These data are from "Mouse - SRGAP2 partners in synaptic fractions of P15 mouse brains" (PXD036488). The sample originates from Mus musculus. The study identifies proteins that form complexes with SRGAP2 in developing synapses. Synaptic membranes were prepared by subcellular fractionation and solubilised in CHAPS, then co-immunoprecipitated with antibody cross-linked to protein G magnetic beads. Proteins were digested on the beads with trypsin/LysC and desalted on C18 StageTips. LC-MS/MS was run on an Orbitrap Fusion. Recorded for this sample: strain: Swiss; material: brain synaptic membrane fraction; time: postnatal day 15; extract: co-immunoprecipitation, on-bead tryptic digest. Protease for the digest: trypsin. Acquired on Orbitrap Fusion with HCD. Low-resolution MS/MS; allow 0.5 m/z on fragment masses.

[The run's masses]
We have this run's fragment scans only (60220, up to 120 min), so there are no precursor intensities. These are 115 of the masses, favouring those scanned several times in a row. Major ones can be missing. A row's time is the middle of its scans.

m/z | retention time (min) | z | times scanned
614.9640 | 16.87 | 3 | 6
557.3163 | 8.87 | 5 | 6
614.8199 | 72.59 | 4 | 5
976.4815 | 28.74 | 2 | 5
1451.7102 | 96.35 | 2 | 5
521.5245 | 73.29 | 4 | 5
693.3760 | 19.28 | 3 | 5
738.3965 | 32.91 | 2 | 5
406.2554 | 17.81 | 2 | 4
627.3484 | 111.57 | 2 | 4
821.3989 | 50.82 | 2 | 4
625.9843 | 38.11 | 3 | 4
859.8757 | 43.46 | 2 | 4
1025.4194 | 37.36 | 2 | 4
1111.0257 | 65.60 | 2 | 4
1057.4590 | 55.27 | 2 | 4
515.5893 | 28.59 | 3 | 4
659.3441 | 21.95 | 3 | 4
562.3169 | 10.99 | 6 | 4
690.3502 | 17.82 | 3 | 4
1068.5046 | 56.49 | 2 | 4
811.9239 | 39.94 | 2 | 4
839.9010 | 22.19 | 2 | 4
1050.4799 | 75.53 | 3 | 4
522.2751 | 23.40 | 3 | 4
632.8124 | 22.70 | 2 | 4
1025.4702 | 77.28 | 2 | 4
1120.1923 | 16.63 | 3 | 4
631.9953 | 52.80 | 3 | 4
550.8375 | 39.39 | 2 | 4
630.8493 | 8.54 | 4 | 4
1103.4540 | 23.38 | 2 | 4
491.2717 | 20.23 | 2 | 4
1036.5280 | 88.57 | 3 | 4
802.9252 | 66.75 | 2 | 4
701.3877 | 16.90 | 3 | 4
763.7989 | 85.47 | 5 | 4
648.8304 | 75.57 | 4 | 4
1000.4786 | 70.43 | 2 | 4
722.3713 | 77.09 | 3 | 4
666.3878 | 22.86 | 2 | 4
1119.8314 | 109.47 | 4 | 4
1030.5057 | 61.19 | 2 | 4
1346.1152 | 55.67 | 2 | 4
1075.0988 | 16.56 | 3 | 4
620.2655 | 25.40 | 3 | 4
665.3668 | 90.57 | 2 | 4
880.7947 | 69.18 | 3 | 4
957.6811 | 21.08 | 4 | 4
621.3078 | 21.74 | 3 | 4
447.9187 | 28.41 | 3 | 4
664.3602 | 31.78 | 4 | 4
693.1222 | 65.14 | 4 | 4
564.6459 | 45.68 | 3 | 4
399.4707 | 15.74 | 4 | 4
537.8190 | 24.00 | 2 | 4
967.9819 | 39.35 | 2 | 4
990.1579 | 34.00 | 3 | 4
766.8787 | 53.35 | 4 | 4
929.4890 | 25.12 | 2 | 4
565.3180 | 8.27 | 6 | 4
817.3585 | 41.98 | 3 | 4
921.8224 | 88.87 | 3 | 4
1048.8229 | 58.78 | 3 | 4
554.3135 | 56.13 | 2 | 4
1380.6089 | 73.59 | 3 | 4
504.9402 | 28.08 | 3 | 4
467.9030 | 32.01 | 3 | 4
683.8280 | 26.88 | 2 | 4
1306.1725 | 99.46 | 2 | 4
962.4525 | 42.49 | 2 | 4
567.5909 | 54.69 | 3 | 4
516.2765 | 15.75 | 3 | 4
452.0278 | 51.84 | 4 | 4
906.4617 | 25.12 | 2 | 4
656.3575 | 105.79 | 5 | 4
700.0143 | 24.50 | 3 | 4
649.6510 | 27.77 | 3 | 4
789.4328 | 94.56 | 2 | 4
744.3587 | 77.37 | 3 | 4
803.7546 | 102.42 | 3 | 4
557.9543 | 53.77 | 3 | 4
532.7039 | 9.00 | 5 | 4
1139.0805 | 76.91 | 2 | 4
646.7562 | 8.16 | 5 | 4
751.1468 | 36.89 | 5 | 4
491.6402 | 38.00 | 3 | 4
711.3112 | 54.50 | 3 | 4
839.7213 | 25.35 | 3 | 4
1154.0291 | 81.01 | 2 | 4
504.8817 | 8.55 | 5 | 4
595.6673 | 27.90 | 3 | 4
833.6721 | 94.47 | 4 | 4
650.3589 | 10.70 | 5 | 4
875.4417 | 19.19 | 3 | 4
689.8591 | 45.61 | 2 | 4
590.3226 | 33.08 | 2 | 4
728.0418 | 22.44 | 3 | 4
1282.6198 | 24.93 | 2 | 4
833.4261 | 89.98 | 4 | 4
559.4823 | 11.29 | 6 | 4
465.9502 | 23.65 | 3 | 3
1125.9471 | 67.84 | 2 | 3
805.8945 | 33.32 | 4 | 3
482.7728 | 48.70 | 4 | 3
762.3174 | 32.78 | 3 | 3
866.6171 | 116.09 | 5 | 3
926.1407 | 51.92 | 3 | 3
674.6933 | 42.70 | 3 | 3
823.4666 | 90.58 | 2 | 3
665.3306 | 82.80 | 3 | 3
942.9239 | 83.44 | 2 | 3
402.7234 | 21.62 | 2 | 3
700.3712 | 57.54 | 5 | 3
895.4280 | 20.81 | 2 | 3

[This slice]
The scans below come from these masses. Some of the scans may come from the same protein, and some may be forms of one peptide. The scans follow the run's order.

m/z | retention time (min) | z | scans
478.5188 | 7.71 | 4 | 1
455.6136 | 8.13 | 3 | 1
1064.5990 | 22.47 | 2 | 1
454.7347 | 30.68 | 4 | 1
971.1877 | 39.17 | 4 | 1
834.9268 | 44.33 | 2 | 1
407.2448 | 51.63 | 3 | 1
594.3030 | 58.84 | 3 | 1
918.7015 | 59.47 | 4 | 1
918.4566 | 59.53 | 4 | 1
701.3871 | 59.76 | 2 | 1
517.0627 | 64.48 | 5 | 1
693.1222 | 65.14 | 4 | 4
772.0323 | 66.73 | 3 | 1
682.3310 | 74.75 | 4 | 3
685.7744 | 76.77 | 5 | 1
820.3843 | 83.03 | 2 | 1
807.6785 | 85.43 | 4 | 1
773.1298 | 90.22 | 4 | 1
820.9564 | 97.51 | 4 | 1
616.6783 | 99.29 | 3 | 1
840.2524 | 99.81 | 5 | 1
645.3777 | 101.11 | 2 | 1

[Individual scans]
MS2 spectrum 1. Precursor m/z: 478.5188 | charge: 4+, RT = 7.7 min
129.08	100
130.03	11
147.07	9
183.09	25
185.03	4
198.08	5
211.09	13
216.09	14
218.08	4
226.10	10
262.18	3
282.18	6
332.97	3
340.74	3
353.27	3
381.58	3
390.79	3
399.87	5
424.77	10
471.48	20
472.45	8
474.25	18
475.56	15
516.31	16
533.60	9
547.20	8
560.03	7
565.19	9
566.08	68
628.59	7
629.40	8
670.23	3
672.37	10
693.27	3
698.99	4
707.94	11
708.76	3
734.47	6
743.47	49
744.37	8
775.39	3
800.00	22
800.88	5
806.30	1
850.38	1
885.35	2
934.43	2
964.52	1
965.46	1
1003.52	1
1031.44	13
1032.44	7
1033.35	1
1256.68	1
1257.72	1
Putative IDs: {"SKPLAASPKPGALKESSDK": "99%"}
Protein: Microtubule-associated protein 1B (Map1b, P14873)
Annotation: y1+ = 147.07; y2+ = 262.18; y5+ = 565.19; y6+ = 693.27; y9+ = 934.43; y10+ = 1031.44; y10++ = 516.31; y12+ = 1256.68; y13++ = 672.37; y14++ = 707.94; y15++ = 743.47; y16++ = 800.00; y16+++ = 533.60; y17+++ = 566.08; b2+ = 216.09; y1-H2O+ = 129.08; y5-H2O+ = 547.20; y14-H2O++ = 698.99; b2-H2O+ = 198.08; precursor-H2O++++ = 474.25; y10+ iso1 = 1032.44

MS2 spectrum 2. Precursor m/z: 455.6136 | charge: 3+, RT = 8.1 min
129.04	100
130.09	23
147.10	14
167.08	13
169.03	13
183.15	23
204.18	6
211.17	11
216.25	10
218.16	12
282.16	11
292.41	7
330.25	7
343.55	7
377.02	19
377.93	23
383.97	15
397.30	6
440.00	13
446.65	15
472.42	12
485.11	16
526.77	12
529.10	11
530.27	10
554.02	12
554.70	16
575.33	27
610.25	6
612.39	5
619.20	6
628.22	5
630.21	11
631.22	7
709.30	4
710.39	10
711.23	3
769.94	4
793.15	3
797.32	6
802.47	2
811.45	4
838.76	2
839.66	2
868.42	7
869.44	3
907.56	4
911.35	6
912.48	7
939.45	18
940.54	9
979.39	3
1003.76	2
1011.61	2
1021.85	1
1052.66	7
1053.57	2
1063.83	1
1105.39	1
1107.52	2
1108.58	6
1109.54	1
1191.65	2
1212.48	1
Relative to scan 1, this peptide measures about 546.23 Da lighter. The peaks in common include scan 1's b2+ and y1+. Moved by the same mass, divided by the ion's charge: scan 1's y10+ to 485.11 (y5+ here), y12+ to 710.39 (y7+ here), y16++ to 526.77 (y11++ here), y17+++ to 383.97 (y12+++ here).
Putative IDs: {"SKPLAASPKPGALK": "99%"}
Protein: Microtubule-associated protein 1B (Map1b, P14873)
Annotation: y1+ = 147.10; y5+ = 485.11; y7+ = 710.39; y8+ = 797.32; y9+ = 868.42; y10+ = 939.45; y11+ = 1052.66; y11++ = 526.77; y12++ = 575.33; y12+++ = 383.97; b2+ = 216.25; b8++ = 377.02; y1-H2O+ = 129.04; y7+ iso1 = 711.23; y9+ iso1 = 869.44; y10+ iso1 = 940.54; y11+ iso1 = 1053.57

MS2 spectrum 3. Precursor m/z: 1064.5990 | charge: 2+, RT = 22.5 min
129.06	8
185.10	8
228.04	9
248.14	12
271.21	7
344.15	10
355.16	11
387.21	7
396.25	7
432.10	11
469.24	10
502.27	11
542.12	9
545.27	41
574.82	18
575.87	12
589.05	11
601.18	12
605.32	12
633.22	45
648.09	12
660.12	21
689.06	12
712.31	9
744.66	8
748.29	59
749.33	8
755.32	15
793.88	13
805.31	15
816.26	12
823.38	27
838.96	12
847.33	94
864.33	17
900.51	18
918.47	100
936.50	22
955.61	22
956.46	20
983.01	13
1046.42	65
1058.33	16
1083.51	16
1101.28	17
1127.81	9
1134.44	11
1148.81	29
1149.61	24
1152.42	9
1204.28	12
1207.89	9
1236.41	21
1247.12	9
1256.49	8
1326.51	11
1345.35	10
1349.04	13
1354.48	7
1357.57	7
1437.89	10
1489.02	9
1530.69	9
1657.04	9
Putative IDs: no peptide assigned

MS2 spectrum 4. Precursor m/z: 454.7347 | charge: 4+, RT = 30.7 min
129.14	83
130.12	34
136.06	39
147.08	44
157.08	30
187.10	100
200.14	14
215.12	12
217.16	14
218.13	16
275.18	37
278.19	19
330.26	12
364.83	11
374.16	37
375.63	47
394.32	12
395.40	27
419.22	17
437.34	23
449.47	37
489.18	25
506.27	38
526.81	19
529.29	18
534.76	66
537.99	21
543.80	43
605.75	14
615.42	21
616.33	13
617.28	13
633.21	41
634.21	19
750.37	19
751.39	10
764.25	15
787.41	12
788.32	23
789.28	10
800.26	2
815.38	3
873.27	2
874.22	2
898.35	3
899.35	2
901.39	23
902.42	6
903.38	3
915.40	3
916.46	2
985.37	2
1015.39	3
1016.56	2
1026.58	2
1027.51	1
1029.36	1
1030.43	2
Putative IDs: {"DVFRDMHQGLKDVGAK": "99%"}
Protein: Transmembrane and coiled-coil domains protein 1 (Tmcc1, Q69ZZ6)
Annotation: y1+ = 147.08; y2+ = 218.13; y3+ = 275.18; y4+ = 374.16; y5+ = 489.18; y6+ = 617.28; y8+ = 787.41; y8++ = 394.32; y9+ = 915.40; y10++ = 526.81; y11+++ = 395.40; b2+ = 215.12; b5+ = 633.21; b6+ = 764.25; b7+ = 901.39; b8+ = 1029.36; b9++ = 543.80; y1-H2O+ = 129.14; y2-H2O+ = 200.14; b8-H2O++ = 506.27; a2+ = 187.10; y14+++ or b9-H2O++ = 534.76; b5+ iso1 = 634.21; b7+ iso1 = 902.42; y9+ iso1 = 916.46

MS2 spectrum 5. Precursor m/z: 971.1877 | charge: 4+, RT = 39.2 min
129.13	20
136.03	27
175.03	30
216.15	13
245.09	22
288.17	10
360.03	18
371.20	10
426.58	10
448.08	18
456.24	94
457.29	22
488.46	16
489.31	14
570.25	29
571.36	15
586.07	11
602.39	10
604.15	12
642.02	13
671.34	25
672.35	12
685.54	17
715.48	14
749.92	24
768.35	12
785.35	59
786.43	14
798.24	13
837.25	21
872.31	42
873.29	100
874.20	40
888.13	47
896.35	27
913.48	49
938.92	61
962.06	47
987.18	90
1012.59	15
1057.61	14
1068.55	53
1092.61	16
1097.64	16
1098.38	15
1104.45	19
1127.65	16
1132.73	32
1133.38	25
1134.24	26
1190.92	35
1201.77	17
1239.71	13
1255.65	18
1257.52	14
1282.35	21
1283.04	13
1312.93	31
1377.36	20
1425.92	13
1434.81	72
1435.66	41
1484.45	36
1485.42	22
Putative IDs: {"SRVPVRAPQQYSEDEDDYEDEDEDVQNTNPAIR picked at isotope +2": "98%"}
Protein: Ubiquitin carboxyl-terminal hydrolase BAP1 (Bap1, Q99PU7)
Annotation: y1+ = 175.03; y2+ = 288.17; y4+ = 456.24; y5+ = 570.25; y6+ = 671.34; y7+ = 785.35; y8+ = 913.48; y9+ = 1012.59; y10+ = 1127.65; y15++ = 873.29; y19++ = 1134.24; b11++ = 642.02; b12++ = 685.54; b17++ = 987.18; b18++ = 1068.55; b19++ = 1132.73; b20++ = 1190.92; b21+++ = 837.25; b22++ = 1312.93; b23++ = 1377.36; b24++ = 1434.81; b25++ = 1484.45; y7-NH3+ = 768.35; y8-NH3+ = 896.35; a2+ = 216.15; Y immonium = 136.03; y4+ iso1 = 457.29; y6+ iso1 = 672.35; y7+ iso1 = 786.43

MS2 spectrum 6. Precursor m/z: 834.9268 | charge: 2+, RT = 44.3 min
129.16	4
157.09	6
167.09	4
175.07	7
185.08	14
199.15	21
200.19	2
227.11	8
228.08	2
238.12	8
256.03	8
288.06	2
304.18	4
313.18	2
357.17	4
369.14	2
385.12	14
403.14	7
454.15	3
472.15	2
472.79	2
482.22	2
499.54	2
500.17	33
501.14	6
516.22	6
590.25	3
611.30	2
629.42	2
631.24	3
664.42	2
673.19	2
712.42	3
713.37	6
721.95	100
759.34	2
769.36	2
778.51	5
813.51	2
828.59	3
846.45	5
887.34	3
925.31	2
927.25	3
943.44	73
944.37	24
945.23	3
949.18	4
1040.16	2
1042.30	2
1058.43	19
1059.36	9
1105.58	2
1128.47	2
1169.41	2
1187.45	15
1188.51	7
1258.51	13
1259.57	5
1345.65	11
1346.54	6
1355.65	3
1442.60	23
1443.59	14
Putative IDs: {"IACDPEAVEIVGIPDK": "90%"}
Protein: General transcription factor II-I repeat domain-containing protein 1 (Gtf2ird1, Q9JI57)
Annotation: y15++ = 778.51; b2+ = 185.08; b3+ = 288.06; b4+ = 403.14; b5+ = 500.17; b6+ = 629.42; y1-H2O+ = 129.16; y4-H2O+ = 454.15; b2-H2O+ = 167.09; b4-H2O+ = 385.12; b5-H2O+ = 482.22; a2+ = 157.09; b5+ iso1 = 501.14

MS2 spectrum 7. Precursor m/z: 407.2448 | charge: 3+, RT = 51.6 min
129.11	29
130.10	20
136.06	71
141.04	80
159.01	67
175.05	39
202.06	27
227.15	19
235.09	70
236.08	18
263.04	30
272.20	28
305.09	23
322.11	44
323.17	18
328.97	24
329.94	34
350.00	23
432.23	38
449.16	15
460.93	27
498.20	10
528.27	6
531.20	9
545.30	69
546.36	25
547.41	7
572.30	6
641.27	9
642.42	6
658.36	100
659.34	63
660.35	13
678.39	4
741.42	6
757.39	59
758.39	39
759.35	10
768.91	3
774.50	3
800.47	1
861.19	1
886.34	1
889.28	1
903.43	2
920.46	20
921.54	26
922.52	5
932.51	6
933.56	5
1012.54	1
Putative IDs: {"LWYVLLKER": "99%"}
Protein: Large ribosomal subunit protein uL29m (Mrpl47, Q8K2Y7)
Annotation: y1+ = 175.05; y3+ = 432.23; y4+ = 545.30; y5+ = 658.36; y5++ = 329.94; y6+ = 757.39; y7+ = 920.46; y7++ = 460.93; y4-NH3+ = 528.27; a2+ = 272.20; Y immonium = 136.06; W immonium = 159.01; y4+ iso1 = 546.36

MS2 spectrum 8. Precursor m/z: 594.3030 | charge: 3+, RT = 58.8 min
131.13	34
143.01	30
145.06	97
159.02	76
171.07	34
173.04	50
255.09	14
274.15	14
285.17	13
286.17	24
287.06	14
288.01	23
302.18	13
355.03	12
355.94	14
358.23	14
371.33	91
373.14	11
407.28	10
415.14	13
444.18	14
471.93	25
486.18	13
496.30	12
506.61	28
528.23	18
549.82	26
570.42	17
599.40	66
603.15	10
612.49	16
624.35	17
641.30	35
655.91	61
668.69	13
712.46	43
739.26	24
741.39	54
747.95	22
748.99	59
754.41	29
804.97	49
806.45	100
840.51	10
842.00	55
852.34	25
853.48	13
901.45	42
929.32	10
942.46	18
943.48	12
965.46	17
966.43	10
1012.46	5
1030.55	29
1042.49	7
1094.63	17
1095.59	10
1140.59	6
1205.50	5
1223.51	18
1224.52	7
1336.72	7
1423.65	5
Putative IDs: {"TANASLEEIIDKAYDK": "99%"}
Protein: Intermembrane lipid transfer protein VPS13C (Vps13c, Q8BX70)
Annotation: y4+ = 496.30; y5+ = 624.35; y6+ = 739.26; y7+ = 852.34; y8+ = 965.46; y9+ = 1094.63; y10+ = 1223.51; y10++ = 612.49; y11+ = 1336.72; y11++ = 668.69; y12+ = 1423.65; y12++ = 712.46; y13++ = 747.95; y14++ = 804.97; y15++ = 840.51; b2+ = 173.04; b4+ = 358.23; b9+ = 929.32; b10+ = 1042.49; y10-H2O+ = 1205.50; b11-NH3+ = 1140.59; b11-H2O++ = 570.42; a2+ = 145.06; y7+ iso1 = 853.48; y8+ iso1 = 966.43; y9+ iso1 = 1095.59; y10+ iso1 = 1224.52

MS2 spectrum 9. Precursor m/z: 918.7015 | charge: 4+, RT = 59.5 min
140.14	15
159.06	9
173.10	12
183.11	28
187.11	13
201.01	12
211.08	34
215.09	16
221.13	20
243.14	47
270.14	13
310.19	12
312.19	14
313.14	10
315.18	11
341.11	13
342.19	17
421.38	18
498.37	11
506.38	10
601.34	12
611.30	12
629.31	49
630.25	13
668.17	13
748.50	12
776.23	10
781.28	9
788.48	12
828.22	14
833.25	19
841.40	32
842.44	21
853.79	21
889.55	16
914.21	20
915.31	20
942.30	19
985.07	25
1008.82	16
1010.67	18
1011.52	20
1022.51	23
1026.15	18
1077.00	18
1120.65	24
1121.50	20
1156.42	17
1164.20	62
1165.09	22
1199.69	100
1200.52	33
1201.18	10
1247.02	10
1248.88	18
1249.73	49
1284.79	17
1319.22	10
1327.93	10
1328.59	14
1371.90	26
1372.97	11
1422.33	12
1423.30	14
Putative IDs: {"LEVSSLAQ(deam)TSSAVASSTDGSIHTESVDGIPDPQRTK": "25%", "LEVSSLAQTSSAVASSTDGSIHTESVDGIPDPQRTK picked at isotope +1": "10%", "something else": "65%"}
Protein: Transmembrane and coiled-coil domains protein 1 (Tmcc1, Q69ZZ6), if the peptide is right
Annotation for the leading candidate: y7+ = 841.40; y7++ = 421.38; y9+ = 1011.52; y9++ = 506.38; y20++ = 1077.00; y21++ = 1120.65; y22++ = 1164.20; y23++ = 1199.69; y24+++ = 833.25; y25++ = 1284.79; y27++ = 1371.90; y28++ = 1422.33; b2+ = 243.14; b3+ = 342.19; y26-H2O++ = 1319.22; a2+ = 215.09; a6+ = 601.34; y5++ or b6++ = 315.18; b6-H2O+ or y5-H2O+ = 611.30; y5+ or b6+ = 629.31; b14-NH3+ or y26++ = 1328.59; precursor-H2O++++ = 914.21; y7+ iso1 = 842.44

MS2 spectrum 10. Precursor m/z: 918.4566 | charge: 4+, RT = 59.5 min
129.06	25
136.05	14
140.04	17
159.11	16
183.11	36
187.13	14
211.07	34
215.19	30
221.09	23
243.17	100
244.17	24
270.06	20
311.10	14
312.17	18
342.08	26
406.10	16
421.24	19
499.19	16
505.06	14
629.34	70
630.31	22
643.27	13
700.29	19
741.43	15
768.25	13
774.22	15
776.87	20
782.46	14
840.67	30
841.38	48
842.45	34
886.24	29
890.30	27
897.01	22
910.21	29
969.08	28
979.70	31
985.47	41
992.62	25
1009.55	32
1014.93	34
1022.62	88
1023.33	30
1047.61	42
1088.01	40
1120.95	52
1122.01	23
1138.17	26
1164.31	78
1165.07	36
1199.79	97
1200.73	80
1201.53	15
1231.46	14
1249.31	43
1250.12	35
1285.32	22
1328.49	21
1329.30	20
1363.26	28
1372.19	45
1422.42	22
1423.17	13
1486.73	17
Putative IDs: {"LEVSSLAQTSSAVASSTDGSIHTESVDGIPDPQRTK": "90%"}
Protein: Transmembrane and coiled-coil domains protein 1 (Tmcc1, Q69ZZ6)
Annotation: y7+ = 841.38; y7++ = 421.24; y15++ = 840.67; y18++ = 969.08; y21++ = 1120.95; y22++ = 1164.31; y23++ = 1199.79; y24++ = 1249.31; y26++ = 1328.49; y28++ = 1422.42; y30+++ = 1014.93; b2+ = 243.17; b3+ = 342.08; b7+ = 700.29; y1-H2O+ = 129.06; a2+ = 215.19; y5+ or b6+ = 629.34

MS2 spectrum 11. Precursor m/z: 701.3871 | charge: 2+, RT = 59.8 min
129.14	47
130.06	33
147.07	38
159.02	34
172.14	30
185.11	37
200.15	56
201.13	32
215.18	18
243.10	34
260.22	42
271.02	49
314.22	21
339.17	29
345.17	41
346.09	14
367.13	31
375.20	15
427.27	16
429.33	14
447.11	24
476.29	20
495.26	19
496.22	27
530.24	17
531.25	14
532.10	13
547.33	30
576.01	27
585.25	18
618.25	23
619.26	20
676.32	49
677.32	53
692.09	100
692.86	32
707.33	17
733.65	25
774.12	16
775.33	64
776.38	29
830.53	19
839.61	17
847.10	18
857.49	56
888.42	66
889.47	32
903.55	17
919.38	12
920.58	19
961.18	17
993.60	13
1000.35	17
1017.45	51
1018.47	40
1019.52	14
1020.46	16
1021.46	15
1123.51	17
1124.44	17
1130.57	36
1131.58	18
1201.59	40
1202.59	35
Putative IDs: {"QAALELVEATDLK picked at isotope +1": "99%"}
Protein: Kinase non-catalytic C-lobe domain-containing protein 1 (Kndc1, Q0KK55)
Annotation: y1+ = 147.07; y2+ = 260.22; y3+ = 375.20; y4+ = 476.29; y5+ = 547.33; y6+ = 676.32; y7+ = 775.33; y8+ = 888.42; y9+ = 1017.45; y10+ = 1130.57; y11+ = 1201.59; b2+ = 200.15; b3+ = 271.02; y1-H2O+ = 129.14; y5-NH3+ = 530.24; b4-NH3+ = 367.13; b5-H2O+ = 495.26; b5-NH3+ = 496.22; b7-H2O+ = 707.33; b11-H2O+ = 1123.51; b11-NH3+ = 1124.44; a2+ = 172.14; a3+ = 243.10; precursor-H2O++ = 692.09; y7+ iso1 = 776.38; y8+ iso1 = 889.47; y9+ iso1 = 1018.47; y10+ iso1 = 1131.58; y11+ iso1 = 1202.59

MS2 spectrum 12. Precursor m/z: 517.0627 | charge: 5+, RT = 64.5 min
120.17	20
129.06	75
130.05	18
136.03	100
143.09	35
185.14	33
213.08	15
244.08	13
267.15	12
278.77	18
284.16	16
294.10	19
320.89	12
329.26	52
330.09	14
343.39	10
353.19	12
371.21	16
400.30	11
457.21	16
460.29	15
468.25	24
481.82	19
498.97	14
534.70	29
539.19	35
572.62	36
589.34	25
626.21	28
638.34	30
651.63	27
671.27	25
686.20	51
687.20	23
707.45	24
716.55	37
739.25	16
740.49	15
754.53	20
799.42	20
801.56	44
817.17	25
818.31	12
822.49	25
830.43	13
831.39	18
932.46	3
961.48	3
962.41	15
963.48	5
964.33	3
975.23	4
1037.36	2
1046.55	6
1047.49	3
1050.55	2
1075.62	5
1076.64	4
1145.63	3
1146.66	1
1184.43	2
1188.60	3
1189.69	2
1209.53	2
Putative IDs: {"GAHSGEFMYGLENLLYKDVKPGR": "99%"}
Protein: Intermembrane lipid transfer protein VPS13C (Vps13c, Q8BX70)
Annotation: y3+ = 329.26; y4+ = 457.21; y5++ = 278.77; y6+ = 671.27; y7+ = 799.42; y8+ = 962.41; y9+ = 1075.62; y10+ = 1188.60; y11++ = 651.63; y12++ = 716.55; y14++ = 801.56; y14+++ = 534.70; b2+ = 129.06; b4+ = 353.19; b6+ = 539.19; b7+ = 686.20; b8+ = 817.17; b10+ = 1037.36; y12-H2O++ = 707.45; y7++ or b8-H2O++ = 400.30; y8++ or b9-H2O++ = 481.82; F immonium = 120.17; Y immonium = 136.03; b7+ iso1 = 687.20; b8+ iso1 = 818.31; y8+ iso1 = 963.48; y10+ iso1 = 1189.69

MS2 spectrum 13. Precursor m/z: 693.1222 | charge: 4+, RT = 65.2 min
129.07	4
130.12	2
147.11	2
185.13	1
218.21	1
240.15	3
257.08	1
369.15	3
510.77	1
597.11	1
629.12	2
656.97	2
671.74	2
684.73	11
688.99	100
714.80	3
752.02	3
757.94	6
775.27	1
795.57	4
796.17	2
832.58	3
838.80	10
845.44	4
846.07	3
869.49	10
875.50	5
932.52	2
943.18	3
Putative IDs: unknown

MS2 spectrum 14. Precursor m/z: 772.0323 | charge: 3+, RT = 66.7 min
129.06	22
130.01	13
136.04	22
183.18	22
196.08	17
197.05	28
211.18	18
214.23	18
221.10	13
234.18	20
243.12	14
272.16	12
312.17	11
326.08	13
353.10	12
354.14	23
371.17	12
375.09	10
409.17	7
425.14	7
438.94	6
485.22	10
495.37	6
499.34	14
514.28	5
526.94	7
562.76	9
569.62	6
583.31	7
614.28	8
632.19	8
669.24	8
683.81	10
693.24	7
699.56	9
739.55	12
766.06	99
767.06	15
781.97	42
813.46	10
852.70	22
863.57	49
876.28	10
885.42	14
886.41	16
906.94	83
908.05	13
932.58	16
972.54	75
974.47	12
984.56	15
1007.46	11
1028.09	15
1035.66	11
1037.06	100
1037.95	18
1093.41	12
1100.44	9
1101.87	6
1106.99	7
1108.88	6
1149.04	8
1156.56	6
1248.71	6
Putative IDs: {"QLEMSYGTVRDSAVYEYFR": "99%"}
Protein: Glutamate receptor ionotropic, delta-1 (Grid1, Q61627)
Annotation: y3+ = 485.22; y3++ = 243.12; y4+ = 614.28; y6+ = 876.28; y6++ = 438.94; y13++ = 781.97; y14++ = 863.57; y15++ = 906.94; y16++ = 972.54; y17++ = 1037.06; y18++ = 1093.41; b3+ = 371.17; b10++ = 583.31; y17-H2O++ = 1028.09; b3-H2O+ = 353.10; b3-NH3+ = 354.14; a2+ = 214.23; precursor-H2O+++ = 766.06; Y immonium = 136.04

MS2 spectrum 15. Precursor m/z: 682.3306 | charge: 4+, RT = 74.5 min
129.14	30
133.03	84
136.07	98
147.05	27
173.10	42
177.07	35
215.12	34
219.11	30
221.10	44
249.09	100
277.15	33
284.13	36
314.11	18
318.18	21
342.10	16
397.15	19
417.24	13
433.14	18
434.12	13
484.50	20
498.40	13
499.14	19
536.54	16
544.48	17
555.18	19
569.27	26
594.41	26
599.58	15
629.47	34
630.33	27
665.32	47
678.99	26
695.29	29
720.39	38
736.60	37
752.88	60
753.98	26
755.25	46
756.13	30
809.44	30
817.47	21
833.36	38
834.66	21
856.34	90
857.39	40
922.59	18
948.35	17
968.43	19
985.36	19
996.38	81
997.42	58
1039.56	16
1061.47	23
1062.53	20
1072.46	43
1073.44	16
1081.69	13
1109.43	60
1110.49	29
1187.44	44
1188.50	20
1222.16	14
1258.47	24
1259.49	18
Putative IDs: {"YILDHGPAELLDMADSETGETALHK": "99%"}
Protein: Diacylglycerol kinase iota (Dgki, D3YWQ0)
Annotation: y1+ = 147.05; y2+ = 284.13; y3+ = 397.15; y5+ = 569.27; y7+ = 755.25; y8+ = 856.34; y9+ = 985.36; y10+ = 1072.46; y11+ = 1187.44; y11++ = 594.41; y12+ = 1258.47; y12++ = 629.47; y13++ = 695.29; y14++ = 752.88; y15++ = 809.44; y23+++ = 817.47; b2+ = 277.15; b9+ = 996.38; b9++ = 499.14; b10+ = 1109.43; b10++ = 555.18; b23++ = 1222.16; a2+ = 249.09; a9+ or y9-NH3+ = 968.43; Y immonium = 136.07; y8+ iso1 = 857.39; b9+ iso1 = 997.42; y10+ iso1 = 1073.44; b10+ iso1 = 1110.49; y11+ iso1 = 1188.50; y12+ iso1 = 1259.49

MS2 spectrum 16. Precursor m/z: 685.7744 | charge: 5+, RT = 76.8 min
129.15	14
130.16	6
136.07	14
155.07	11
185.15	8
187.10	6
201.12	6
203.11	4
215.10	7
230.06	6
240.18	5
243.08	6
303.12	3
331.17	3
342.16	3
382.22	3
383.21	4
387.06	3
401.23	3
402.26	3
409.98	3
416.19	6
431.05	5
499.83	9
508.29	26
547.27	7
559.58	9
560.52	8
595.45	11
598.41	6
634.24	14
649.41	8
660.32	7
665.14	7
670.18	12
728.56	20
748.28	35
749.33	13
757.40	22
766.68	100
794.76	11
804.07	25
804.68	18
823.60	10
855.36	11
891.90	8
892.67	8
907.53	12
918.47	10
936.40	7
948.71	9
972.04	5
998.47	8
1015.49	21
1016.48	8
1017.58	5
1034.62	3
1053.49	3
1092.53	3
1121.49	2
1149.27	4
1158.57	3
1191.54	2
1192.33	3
Putative IDs: {"LIRHLDRVDSILLTHIGDDNLPGINSMLQR": "99%"}
Protein: Microtubule-associated protein 1B (Map1b, P14873)
Annotation: y2+ = 303.12; y3+ = 416.19; y4+ = 547.27; y5+ = 634.24; y6+ = 748.28; y8+ = 918.47; y9+ = 1015.49; y9++ = 508.29; b3+ = 383.21; b14++ = 823.60; b15++ = 891.90; b16++ = 948.71; b18++ = 1034.62; b19+++ = 728.56; b20++ = 1149.27; b20+++ = 766.68; b21+++ = 804.07; b23+++ = 855.36; y9-NH3+ = 998.47; y6+ iso1 = 749.33; y9+ iso1 = 1016.48

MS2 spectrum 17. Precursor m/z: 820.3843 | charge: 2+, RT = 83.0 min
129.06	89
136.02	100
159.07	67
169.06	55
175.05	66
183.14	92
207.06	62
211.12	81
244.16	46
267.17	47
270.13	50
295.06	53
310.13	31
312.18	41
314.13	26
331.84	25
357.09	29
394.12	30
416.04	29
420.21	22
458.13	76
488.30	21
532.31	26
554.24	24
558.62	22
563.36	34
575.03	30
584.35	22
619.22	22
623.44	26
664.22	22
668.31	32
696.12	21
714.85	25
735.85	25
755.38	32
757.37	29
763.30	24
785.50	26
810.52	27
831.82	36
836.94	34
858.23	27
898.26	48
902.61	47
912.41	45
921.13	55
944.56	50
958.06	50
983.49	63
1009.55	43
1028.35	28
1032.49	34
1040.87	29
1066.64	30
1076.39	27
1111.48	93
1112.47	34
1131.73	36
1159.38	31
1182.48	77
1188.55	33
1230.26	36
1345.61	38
Putative IDs: {"M(ox)FYAGAAFSDFLQR": "99%"}
Protein: Diacylglycerol kinase iota (Dgki, D3YWQ0)
Annotation: y1+ = 175.05; y3+ = 416.04; y4+ = 563.36; y7+ = 912.41; y8+ = 983.49; y10+ = 1111.48; y11+ = 1182.48; y12+ = 1345.61; b2+ = 295.06; b3+ = 458.13; a2+ = 267.17; Y immonium = 136.02; y10+ iso1 = 1112.47

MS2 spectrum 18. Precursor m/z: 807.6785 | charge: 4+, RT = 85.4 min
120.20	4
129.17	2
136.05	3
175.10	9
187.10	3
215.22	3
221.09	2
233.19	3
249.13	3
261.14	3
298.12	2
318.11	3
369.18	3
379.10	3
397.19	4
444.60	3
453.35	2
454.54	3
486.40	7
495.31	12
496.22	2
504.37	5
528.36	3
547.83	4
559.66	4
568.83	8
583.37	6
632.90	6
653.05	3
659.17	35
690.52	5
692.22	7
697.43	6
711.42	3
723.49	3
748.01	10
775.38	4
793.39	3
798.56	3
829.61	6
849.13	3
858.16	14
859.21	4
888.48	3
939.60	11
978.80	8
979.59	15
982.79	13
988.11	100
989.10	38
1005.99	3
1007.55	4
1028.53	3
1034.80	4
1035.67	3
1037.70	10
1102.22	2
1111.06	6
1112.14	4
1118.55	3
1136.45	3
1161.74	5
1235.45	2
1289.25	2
Putative IDs: {"QESSLFTLTFVPYGYTEVASVPVARPGRR": "99%"}
Protein: Intermembrane lipid transfer protein VPS13C (Vps13c, Q8BX70)
Annotation: y1+ = 175.10; y14++ = 748.01; y15++ = 829.61; y16++ = 858.16; y17++ = 939.60; y18++ = 988.11; y18+++ = 659.17; y19++ = 1037.70; y21++ = 1161.74; b7+ = 793.39; b17++ = 982.79; b7-H2O+ = 775.38; b8-H2O+ = 888.48; y9-H2O++ or b9-H2O++ = 495.31; F immonium = 120.20; Y immonium = 136.05

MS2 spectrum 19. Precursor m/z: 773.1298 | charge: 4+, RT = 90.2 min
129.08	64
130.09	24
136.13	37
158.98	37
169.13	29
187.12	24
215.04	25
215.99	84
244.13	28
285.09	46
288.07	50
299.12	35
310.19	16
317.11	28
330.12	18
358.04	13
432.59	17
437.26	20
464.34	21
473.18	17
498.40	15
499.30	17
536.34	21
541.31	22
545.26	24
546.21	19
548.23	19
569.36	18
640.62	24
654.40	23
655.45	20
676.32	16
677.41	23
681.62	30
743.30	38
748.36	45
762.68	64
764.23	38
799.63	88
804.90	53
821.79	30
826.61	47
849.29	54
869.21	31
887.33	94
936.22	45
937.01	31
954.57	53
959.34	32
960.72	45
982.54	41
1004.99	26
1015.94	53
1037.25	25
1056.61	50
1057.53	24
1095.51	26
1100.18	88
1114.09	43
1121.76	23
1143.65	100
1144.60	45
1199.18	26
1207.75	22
Putative IDs: {"TNTLDMQSSGFDALLHEVQEIRETQAR": "99%"}
Protein: Transmembrane and coiled-coil domains protein 1 (Tmcc1, Q69ZZ6)
Annotation: y7++ = 437.26; y12++ = 748.36; y13++ = 804.90; y16++ = 954.57; y18++ = 1056.61; y19++ = 1100.18; y20++ = 1143.65; y21++ = 1207.75; y22+++ = 849.29; b2+ = 215.99; b3+ = 317.11; b5+ = 545.26; b6+ = 676.32; b3-H2O+ = 299.12

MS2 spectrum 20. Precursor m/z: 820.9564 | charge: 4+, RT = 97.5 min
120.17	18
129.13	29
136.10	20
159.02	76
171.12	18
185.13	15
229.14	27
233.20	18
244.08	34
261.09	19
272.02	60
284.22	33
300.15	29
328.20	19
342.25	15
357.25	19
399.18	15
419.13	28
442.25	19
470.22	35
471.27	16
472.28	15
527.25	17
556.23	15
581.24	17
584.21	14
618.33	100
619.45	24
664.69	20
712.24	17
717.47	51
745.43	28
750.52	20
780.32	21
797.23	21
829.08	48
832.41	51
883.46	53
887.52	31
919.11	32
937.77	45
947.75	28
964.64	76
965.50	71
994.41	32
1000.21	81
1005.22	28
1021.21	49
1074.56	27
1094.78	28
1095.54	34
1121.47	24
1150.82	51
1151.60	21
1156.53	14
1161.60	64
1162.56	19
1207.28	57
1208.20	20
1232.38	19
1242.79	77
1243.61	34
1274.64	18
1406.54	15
Putative IDs: {"LGIWGGNVALDNLQIKENALSELDVPFKVK": "99%"}
Protein: Intermembrane lipid transfer protein VPS13C (Vps13c, Q8BX70)
Annotation: y4++ = 261.09; y5+ = 618.33; y6+ = 717.47; y7+ = 832.41; y9+ = 1074.56; y10+ = 1161.60; y10++ = 581.24; y11+ = 1274.64; y20++ = 1150.82; y21++ = 1207.28; y22++ = 1242.79; y22+++ = 829.08; y25+++ = 919.11; y26++ = 1406.54; y26+++ = 937.77; y27+++ = 1000.21; b2+ = 171.12; b3+ = 284.22; b4+ = 470.22; b5+ = 527.25; b6+ = 584.21; b8++ = 399.18; y1-H2O+ = 129.13; y2-NH3+ = 229.14; y3-NH3+ = 357.25; b8-NH3+ = 780.32; a4+ = 442.25; a6+ = 556.23; F immonium = 120.17; W immonium = 159.02; y5+ iso1 = 619.45; y10+ iso1 = 1162.56

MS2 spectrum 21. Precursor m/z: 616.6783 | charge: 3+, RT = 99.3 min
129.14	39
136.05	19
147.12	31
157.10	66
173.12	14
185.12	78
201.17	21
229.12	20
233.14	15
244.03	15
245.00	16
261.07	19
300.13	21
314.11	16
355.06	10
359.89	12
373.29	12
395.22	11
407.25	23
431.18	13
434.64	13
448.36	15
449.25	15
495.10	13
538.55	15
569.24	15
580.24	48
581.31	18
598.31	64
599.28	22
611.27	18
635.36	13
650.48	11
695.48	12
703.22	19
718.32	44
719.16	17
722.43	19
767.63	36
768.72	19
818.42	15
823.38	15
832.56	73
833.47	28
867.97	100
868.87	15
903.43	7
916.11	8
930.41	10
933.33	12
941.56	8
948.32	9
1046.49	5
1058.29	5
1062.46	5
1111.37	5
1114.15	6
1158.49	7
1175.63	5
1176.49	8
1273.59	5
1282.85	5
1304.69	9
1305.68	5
Putative IDs: {"IAEVMEELKAVEVFLK": "99%"}
Protein: Kinase non-catalytic C-lobe domain-containing protein 1 (Kndc1, Q0KK55)
Annotation: y1+ = 147.12; y3+ = 407.25; y5+ = 635.36; y9+ = 1046.49; y10+ = 1175.63; y11+ = 1304.69; y12++ = 718.32; y13++ = 767.63; y14++ = 832.56; y15++ = 867.97; b2+ = 185.12; b3+ = 314.11; y1-H2O+ = 129.14; b4-H2O+ = 395.22; b11-H2O++ = 598.31; a2+ = 157.10; y11+ iso1 = 1305.68

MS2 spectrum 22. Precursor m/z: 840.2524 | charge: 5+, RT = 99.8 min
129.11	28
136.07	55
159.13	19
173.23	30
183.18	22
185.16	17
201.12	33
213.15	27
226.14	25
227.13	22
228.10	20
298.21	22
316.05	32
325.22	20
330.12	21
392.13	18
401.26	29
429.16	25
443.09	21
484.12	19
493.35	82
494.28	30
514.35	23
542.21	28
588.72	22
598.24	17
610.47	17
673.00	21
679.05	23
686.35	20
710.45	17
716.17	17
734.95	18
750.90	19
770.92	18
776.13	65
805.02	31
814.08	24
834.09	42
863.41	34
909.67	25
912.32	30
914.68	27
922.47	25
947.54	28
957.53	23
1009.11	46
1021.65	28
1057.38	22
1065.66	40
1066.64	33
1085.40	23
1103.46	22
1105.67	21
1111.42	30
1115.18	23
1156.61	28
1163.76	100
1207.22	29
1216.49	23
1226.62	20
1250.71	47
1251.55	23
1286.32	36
Putative IDs: {"VTDILPKVPLGSENYASSPVISIHFLQDSLIDLKDSSAK": "90%"}
Protein: THO complex 2 (Thoc2, Q8C690)
Annotation: y4+ = 392.13; y8+ = 863.41; y13++ = 710.45; y18++ = 1009.11; y19++ = 1065.66; y20++ = 1115.18; y21++ = 1163.76; y21+++ = 776.13; y22++ = 1207.22; y23++ = 1250.71; y23+++ = 834.09; y24++ = 1286.32; y25+++ = 912.32; y31+++ = 1111.42; b2+ = 201.12; b3+ = 316.05; b4+ = 429.16; b5+ = 542.21; b15++ = 814.08; y1-H2O+ = 129.11; a2+ = 173.23; y22+++ or b15-H2O++ = 805.02; Y immonium = 136.07

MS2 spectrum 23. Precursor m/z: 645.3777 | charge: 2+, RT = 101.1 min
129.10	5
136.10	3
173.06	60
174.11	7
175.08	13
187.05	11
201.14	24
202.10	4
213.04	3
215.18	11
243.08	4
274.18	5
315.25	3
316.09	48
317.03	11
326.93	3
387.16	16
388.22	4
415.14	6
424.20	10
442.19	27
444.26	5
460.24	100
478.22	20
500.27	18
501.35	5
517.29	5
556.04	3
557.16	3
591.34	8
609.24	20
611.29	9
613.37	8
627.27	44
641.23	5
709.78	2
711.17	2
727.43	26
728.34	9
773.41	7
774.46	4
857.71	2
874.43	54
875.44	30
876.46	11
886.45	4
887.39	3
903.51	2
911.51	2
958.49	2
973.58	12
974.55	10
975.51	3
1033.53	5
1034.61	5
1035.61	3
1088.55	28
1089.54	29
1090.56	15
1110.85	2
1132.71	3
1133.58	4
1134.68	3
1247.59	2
Putative IDs: {"SLDVFN(deam)IILVR": "90%"}
Protein: Intermembrane lipid transfer protein VPS13C (Vps13c, Q8BX70)
Annotation: y1+ = 175.08; y2+ = 274.18; y3+ = 387.16; y4+ = 500.27; y5+ = 613.37; y7+ = 875.44; y8+ = 974.55; y9+ = 1089.54; b2+ = 201.14; b3+ = 316.09; b4+ = 415.14; b8+ = 903.51; b7-NH3+ = 773.41; b8-NH3+ = 886.45; a2+ = 173.06; y3+ iso1 = 388.22; y4+ iso1 = 501.35; b7-NH3+ iso1 = 774.46; y7+ iso1 = 876.46; b8-NH3+ iso1 = 887.39; y8+ iso1 = 975.51; y9+ iso1 = 1090.56

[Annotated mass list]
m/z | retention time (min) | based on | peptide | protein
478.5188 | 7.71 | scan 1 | SKPLAASPKPGALKESSDK | Map1b
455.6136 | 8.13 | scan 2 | SKPLAASPKPGALK | Map1b
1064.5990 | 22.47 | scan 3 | not assigned | -
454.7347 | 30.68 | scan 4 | DVFRDMHQGLKDVGAK | Tmcc1
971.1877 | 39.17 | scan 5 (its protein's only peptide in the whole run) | SRVPVRAPQQYSEDEDDYEDEDEDVQNTNPAIR picked at isotope +2 | Bap1 (rests on one peptide)
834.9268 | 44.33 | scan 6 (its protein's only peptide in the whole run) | IACDPEAVEIVGIPDK | Gtf2ird1 (rests on one peptide)
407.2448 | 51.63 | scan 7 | LWYVLLKER | Mrpl47
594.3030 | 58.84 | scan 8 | TANASLEEIIDKAYDK | Vps13c
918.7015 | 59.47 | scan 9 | LEVSSLAQ(deam)TSSAVASSTDGSIHTESVDGIPDPQRTK (only a guess) | Tmcc1, if the peptide is right
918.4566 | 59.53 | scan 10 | LEVSSLAQTSSAVASSTDGSIHTESVDGIPDPQRTK | Tmcc1
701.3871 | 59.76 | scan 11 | QAALELVEATDLK picked at isotope +1 | Kndc1
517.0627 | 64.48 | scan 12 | GAHSGEFMYGLENLLYKDVKPGR | Vps13c
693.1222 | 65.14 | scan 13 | not assigned | -
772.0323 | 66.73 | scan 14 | QLEMSYGTVRDSAVYEYFR | Grid1
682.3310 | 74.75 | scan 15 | YILDHGPAELLDMADSETGETALHK | Dgki
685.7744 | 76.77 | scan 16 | LIRHLDRVDSILLTHIGDDNLPGINSMLQR | Map1b
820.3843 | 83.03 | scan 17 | M(ox)FYAGAAFSDFLQR | Dgki
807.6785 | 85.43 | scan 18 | QESSLFTLTFVPYGYTEVASVPVARPGRR | Vps13c
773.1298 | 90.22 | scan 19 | TNTLDMQSSGFDALLHEVQEIRETQAR | Tmcc1
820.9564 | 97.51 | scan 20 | LGIWGGNVALDNLQIKENALSELDVPFKVK | Vps13c
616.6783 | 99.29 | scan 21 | IAEVMEELKAVEVFLK | Kndc1
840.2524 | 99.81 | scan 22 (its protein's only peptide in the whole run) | VTDILPKVPLGSENYASSPVISIHFLQDSLIDLKDSSAK | Thoc2 (rests on one peptide)
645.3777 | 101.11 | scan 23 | SLDVFN(deam)IILVR | Vps13c

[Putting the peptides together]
- Scans 1, 2 and 16: 3 peptides of Microtubule-associated protein 1B (Map1b, P14873). These scans cover residues 297-326 and 2261-2279 of its 2464 residues.
- Scans 4, 10 and 19: 3 peptides of Transmembrane and coiled-coil domains protein 1 (Tmcc1, Q69ZZ6). These scans cover residues 192-227, 316-331 and 445-471 of its 649 residues. Scan 9 may belong here too.
- Scans 8, 12, 18, 20 and 23: 5 peptides of Intermembrane lipid transfer protein VPS13C (Vps13c, Q8BX70). These scans cover residues 29-58, 129-151, 435-445, 732-747 and 2478-2506 of its 3748 residues.
- Scans 11 and 21: 2 peptides of Kinase non-catalytic C-lobe domain-containing protein 1 (Kndc1, Q0KK55). These scans cover residues 730-742 and 1602-1617 of its 1742 residues.
- Scans 15 and 17: 2 peptides of Diacylglycerol kinase iota (Dgki, D3YWQ0). These scans cover residues 557-570 and 962-986 of its 1050 residues.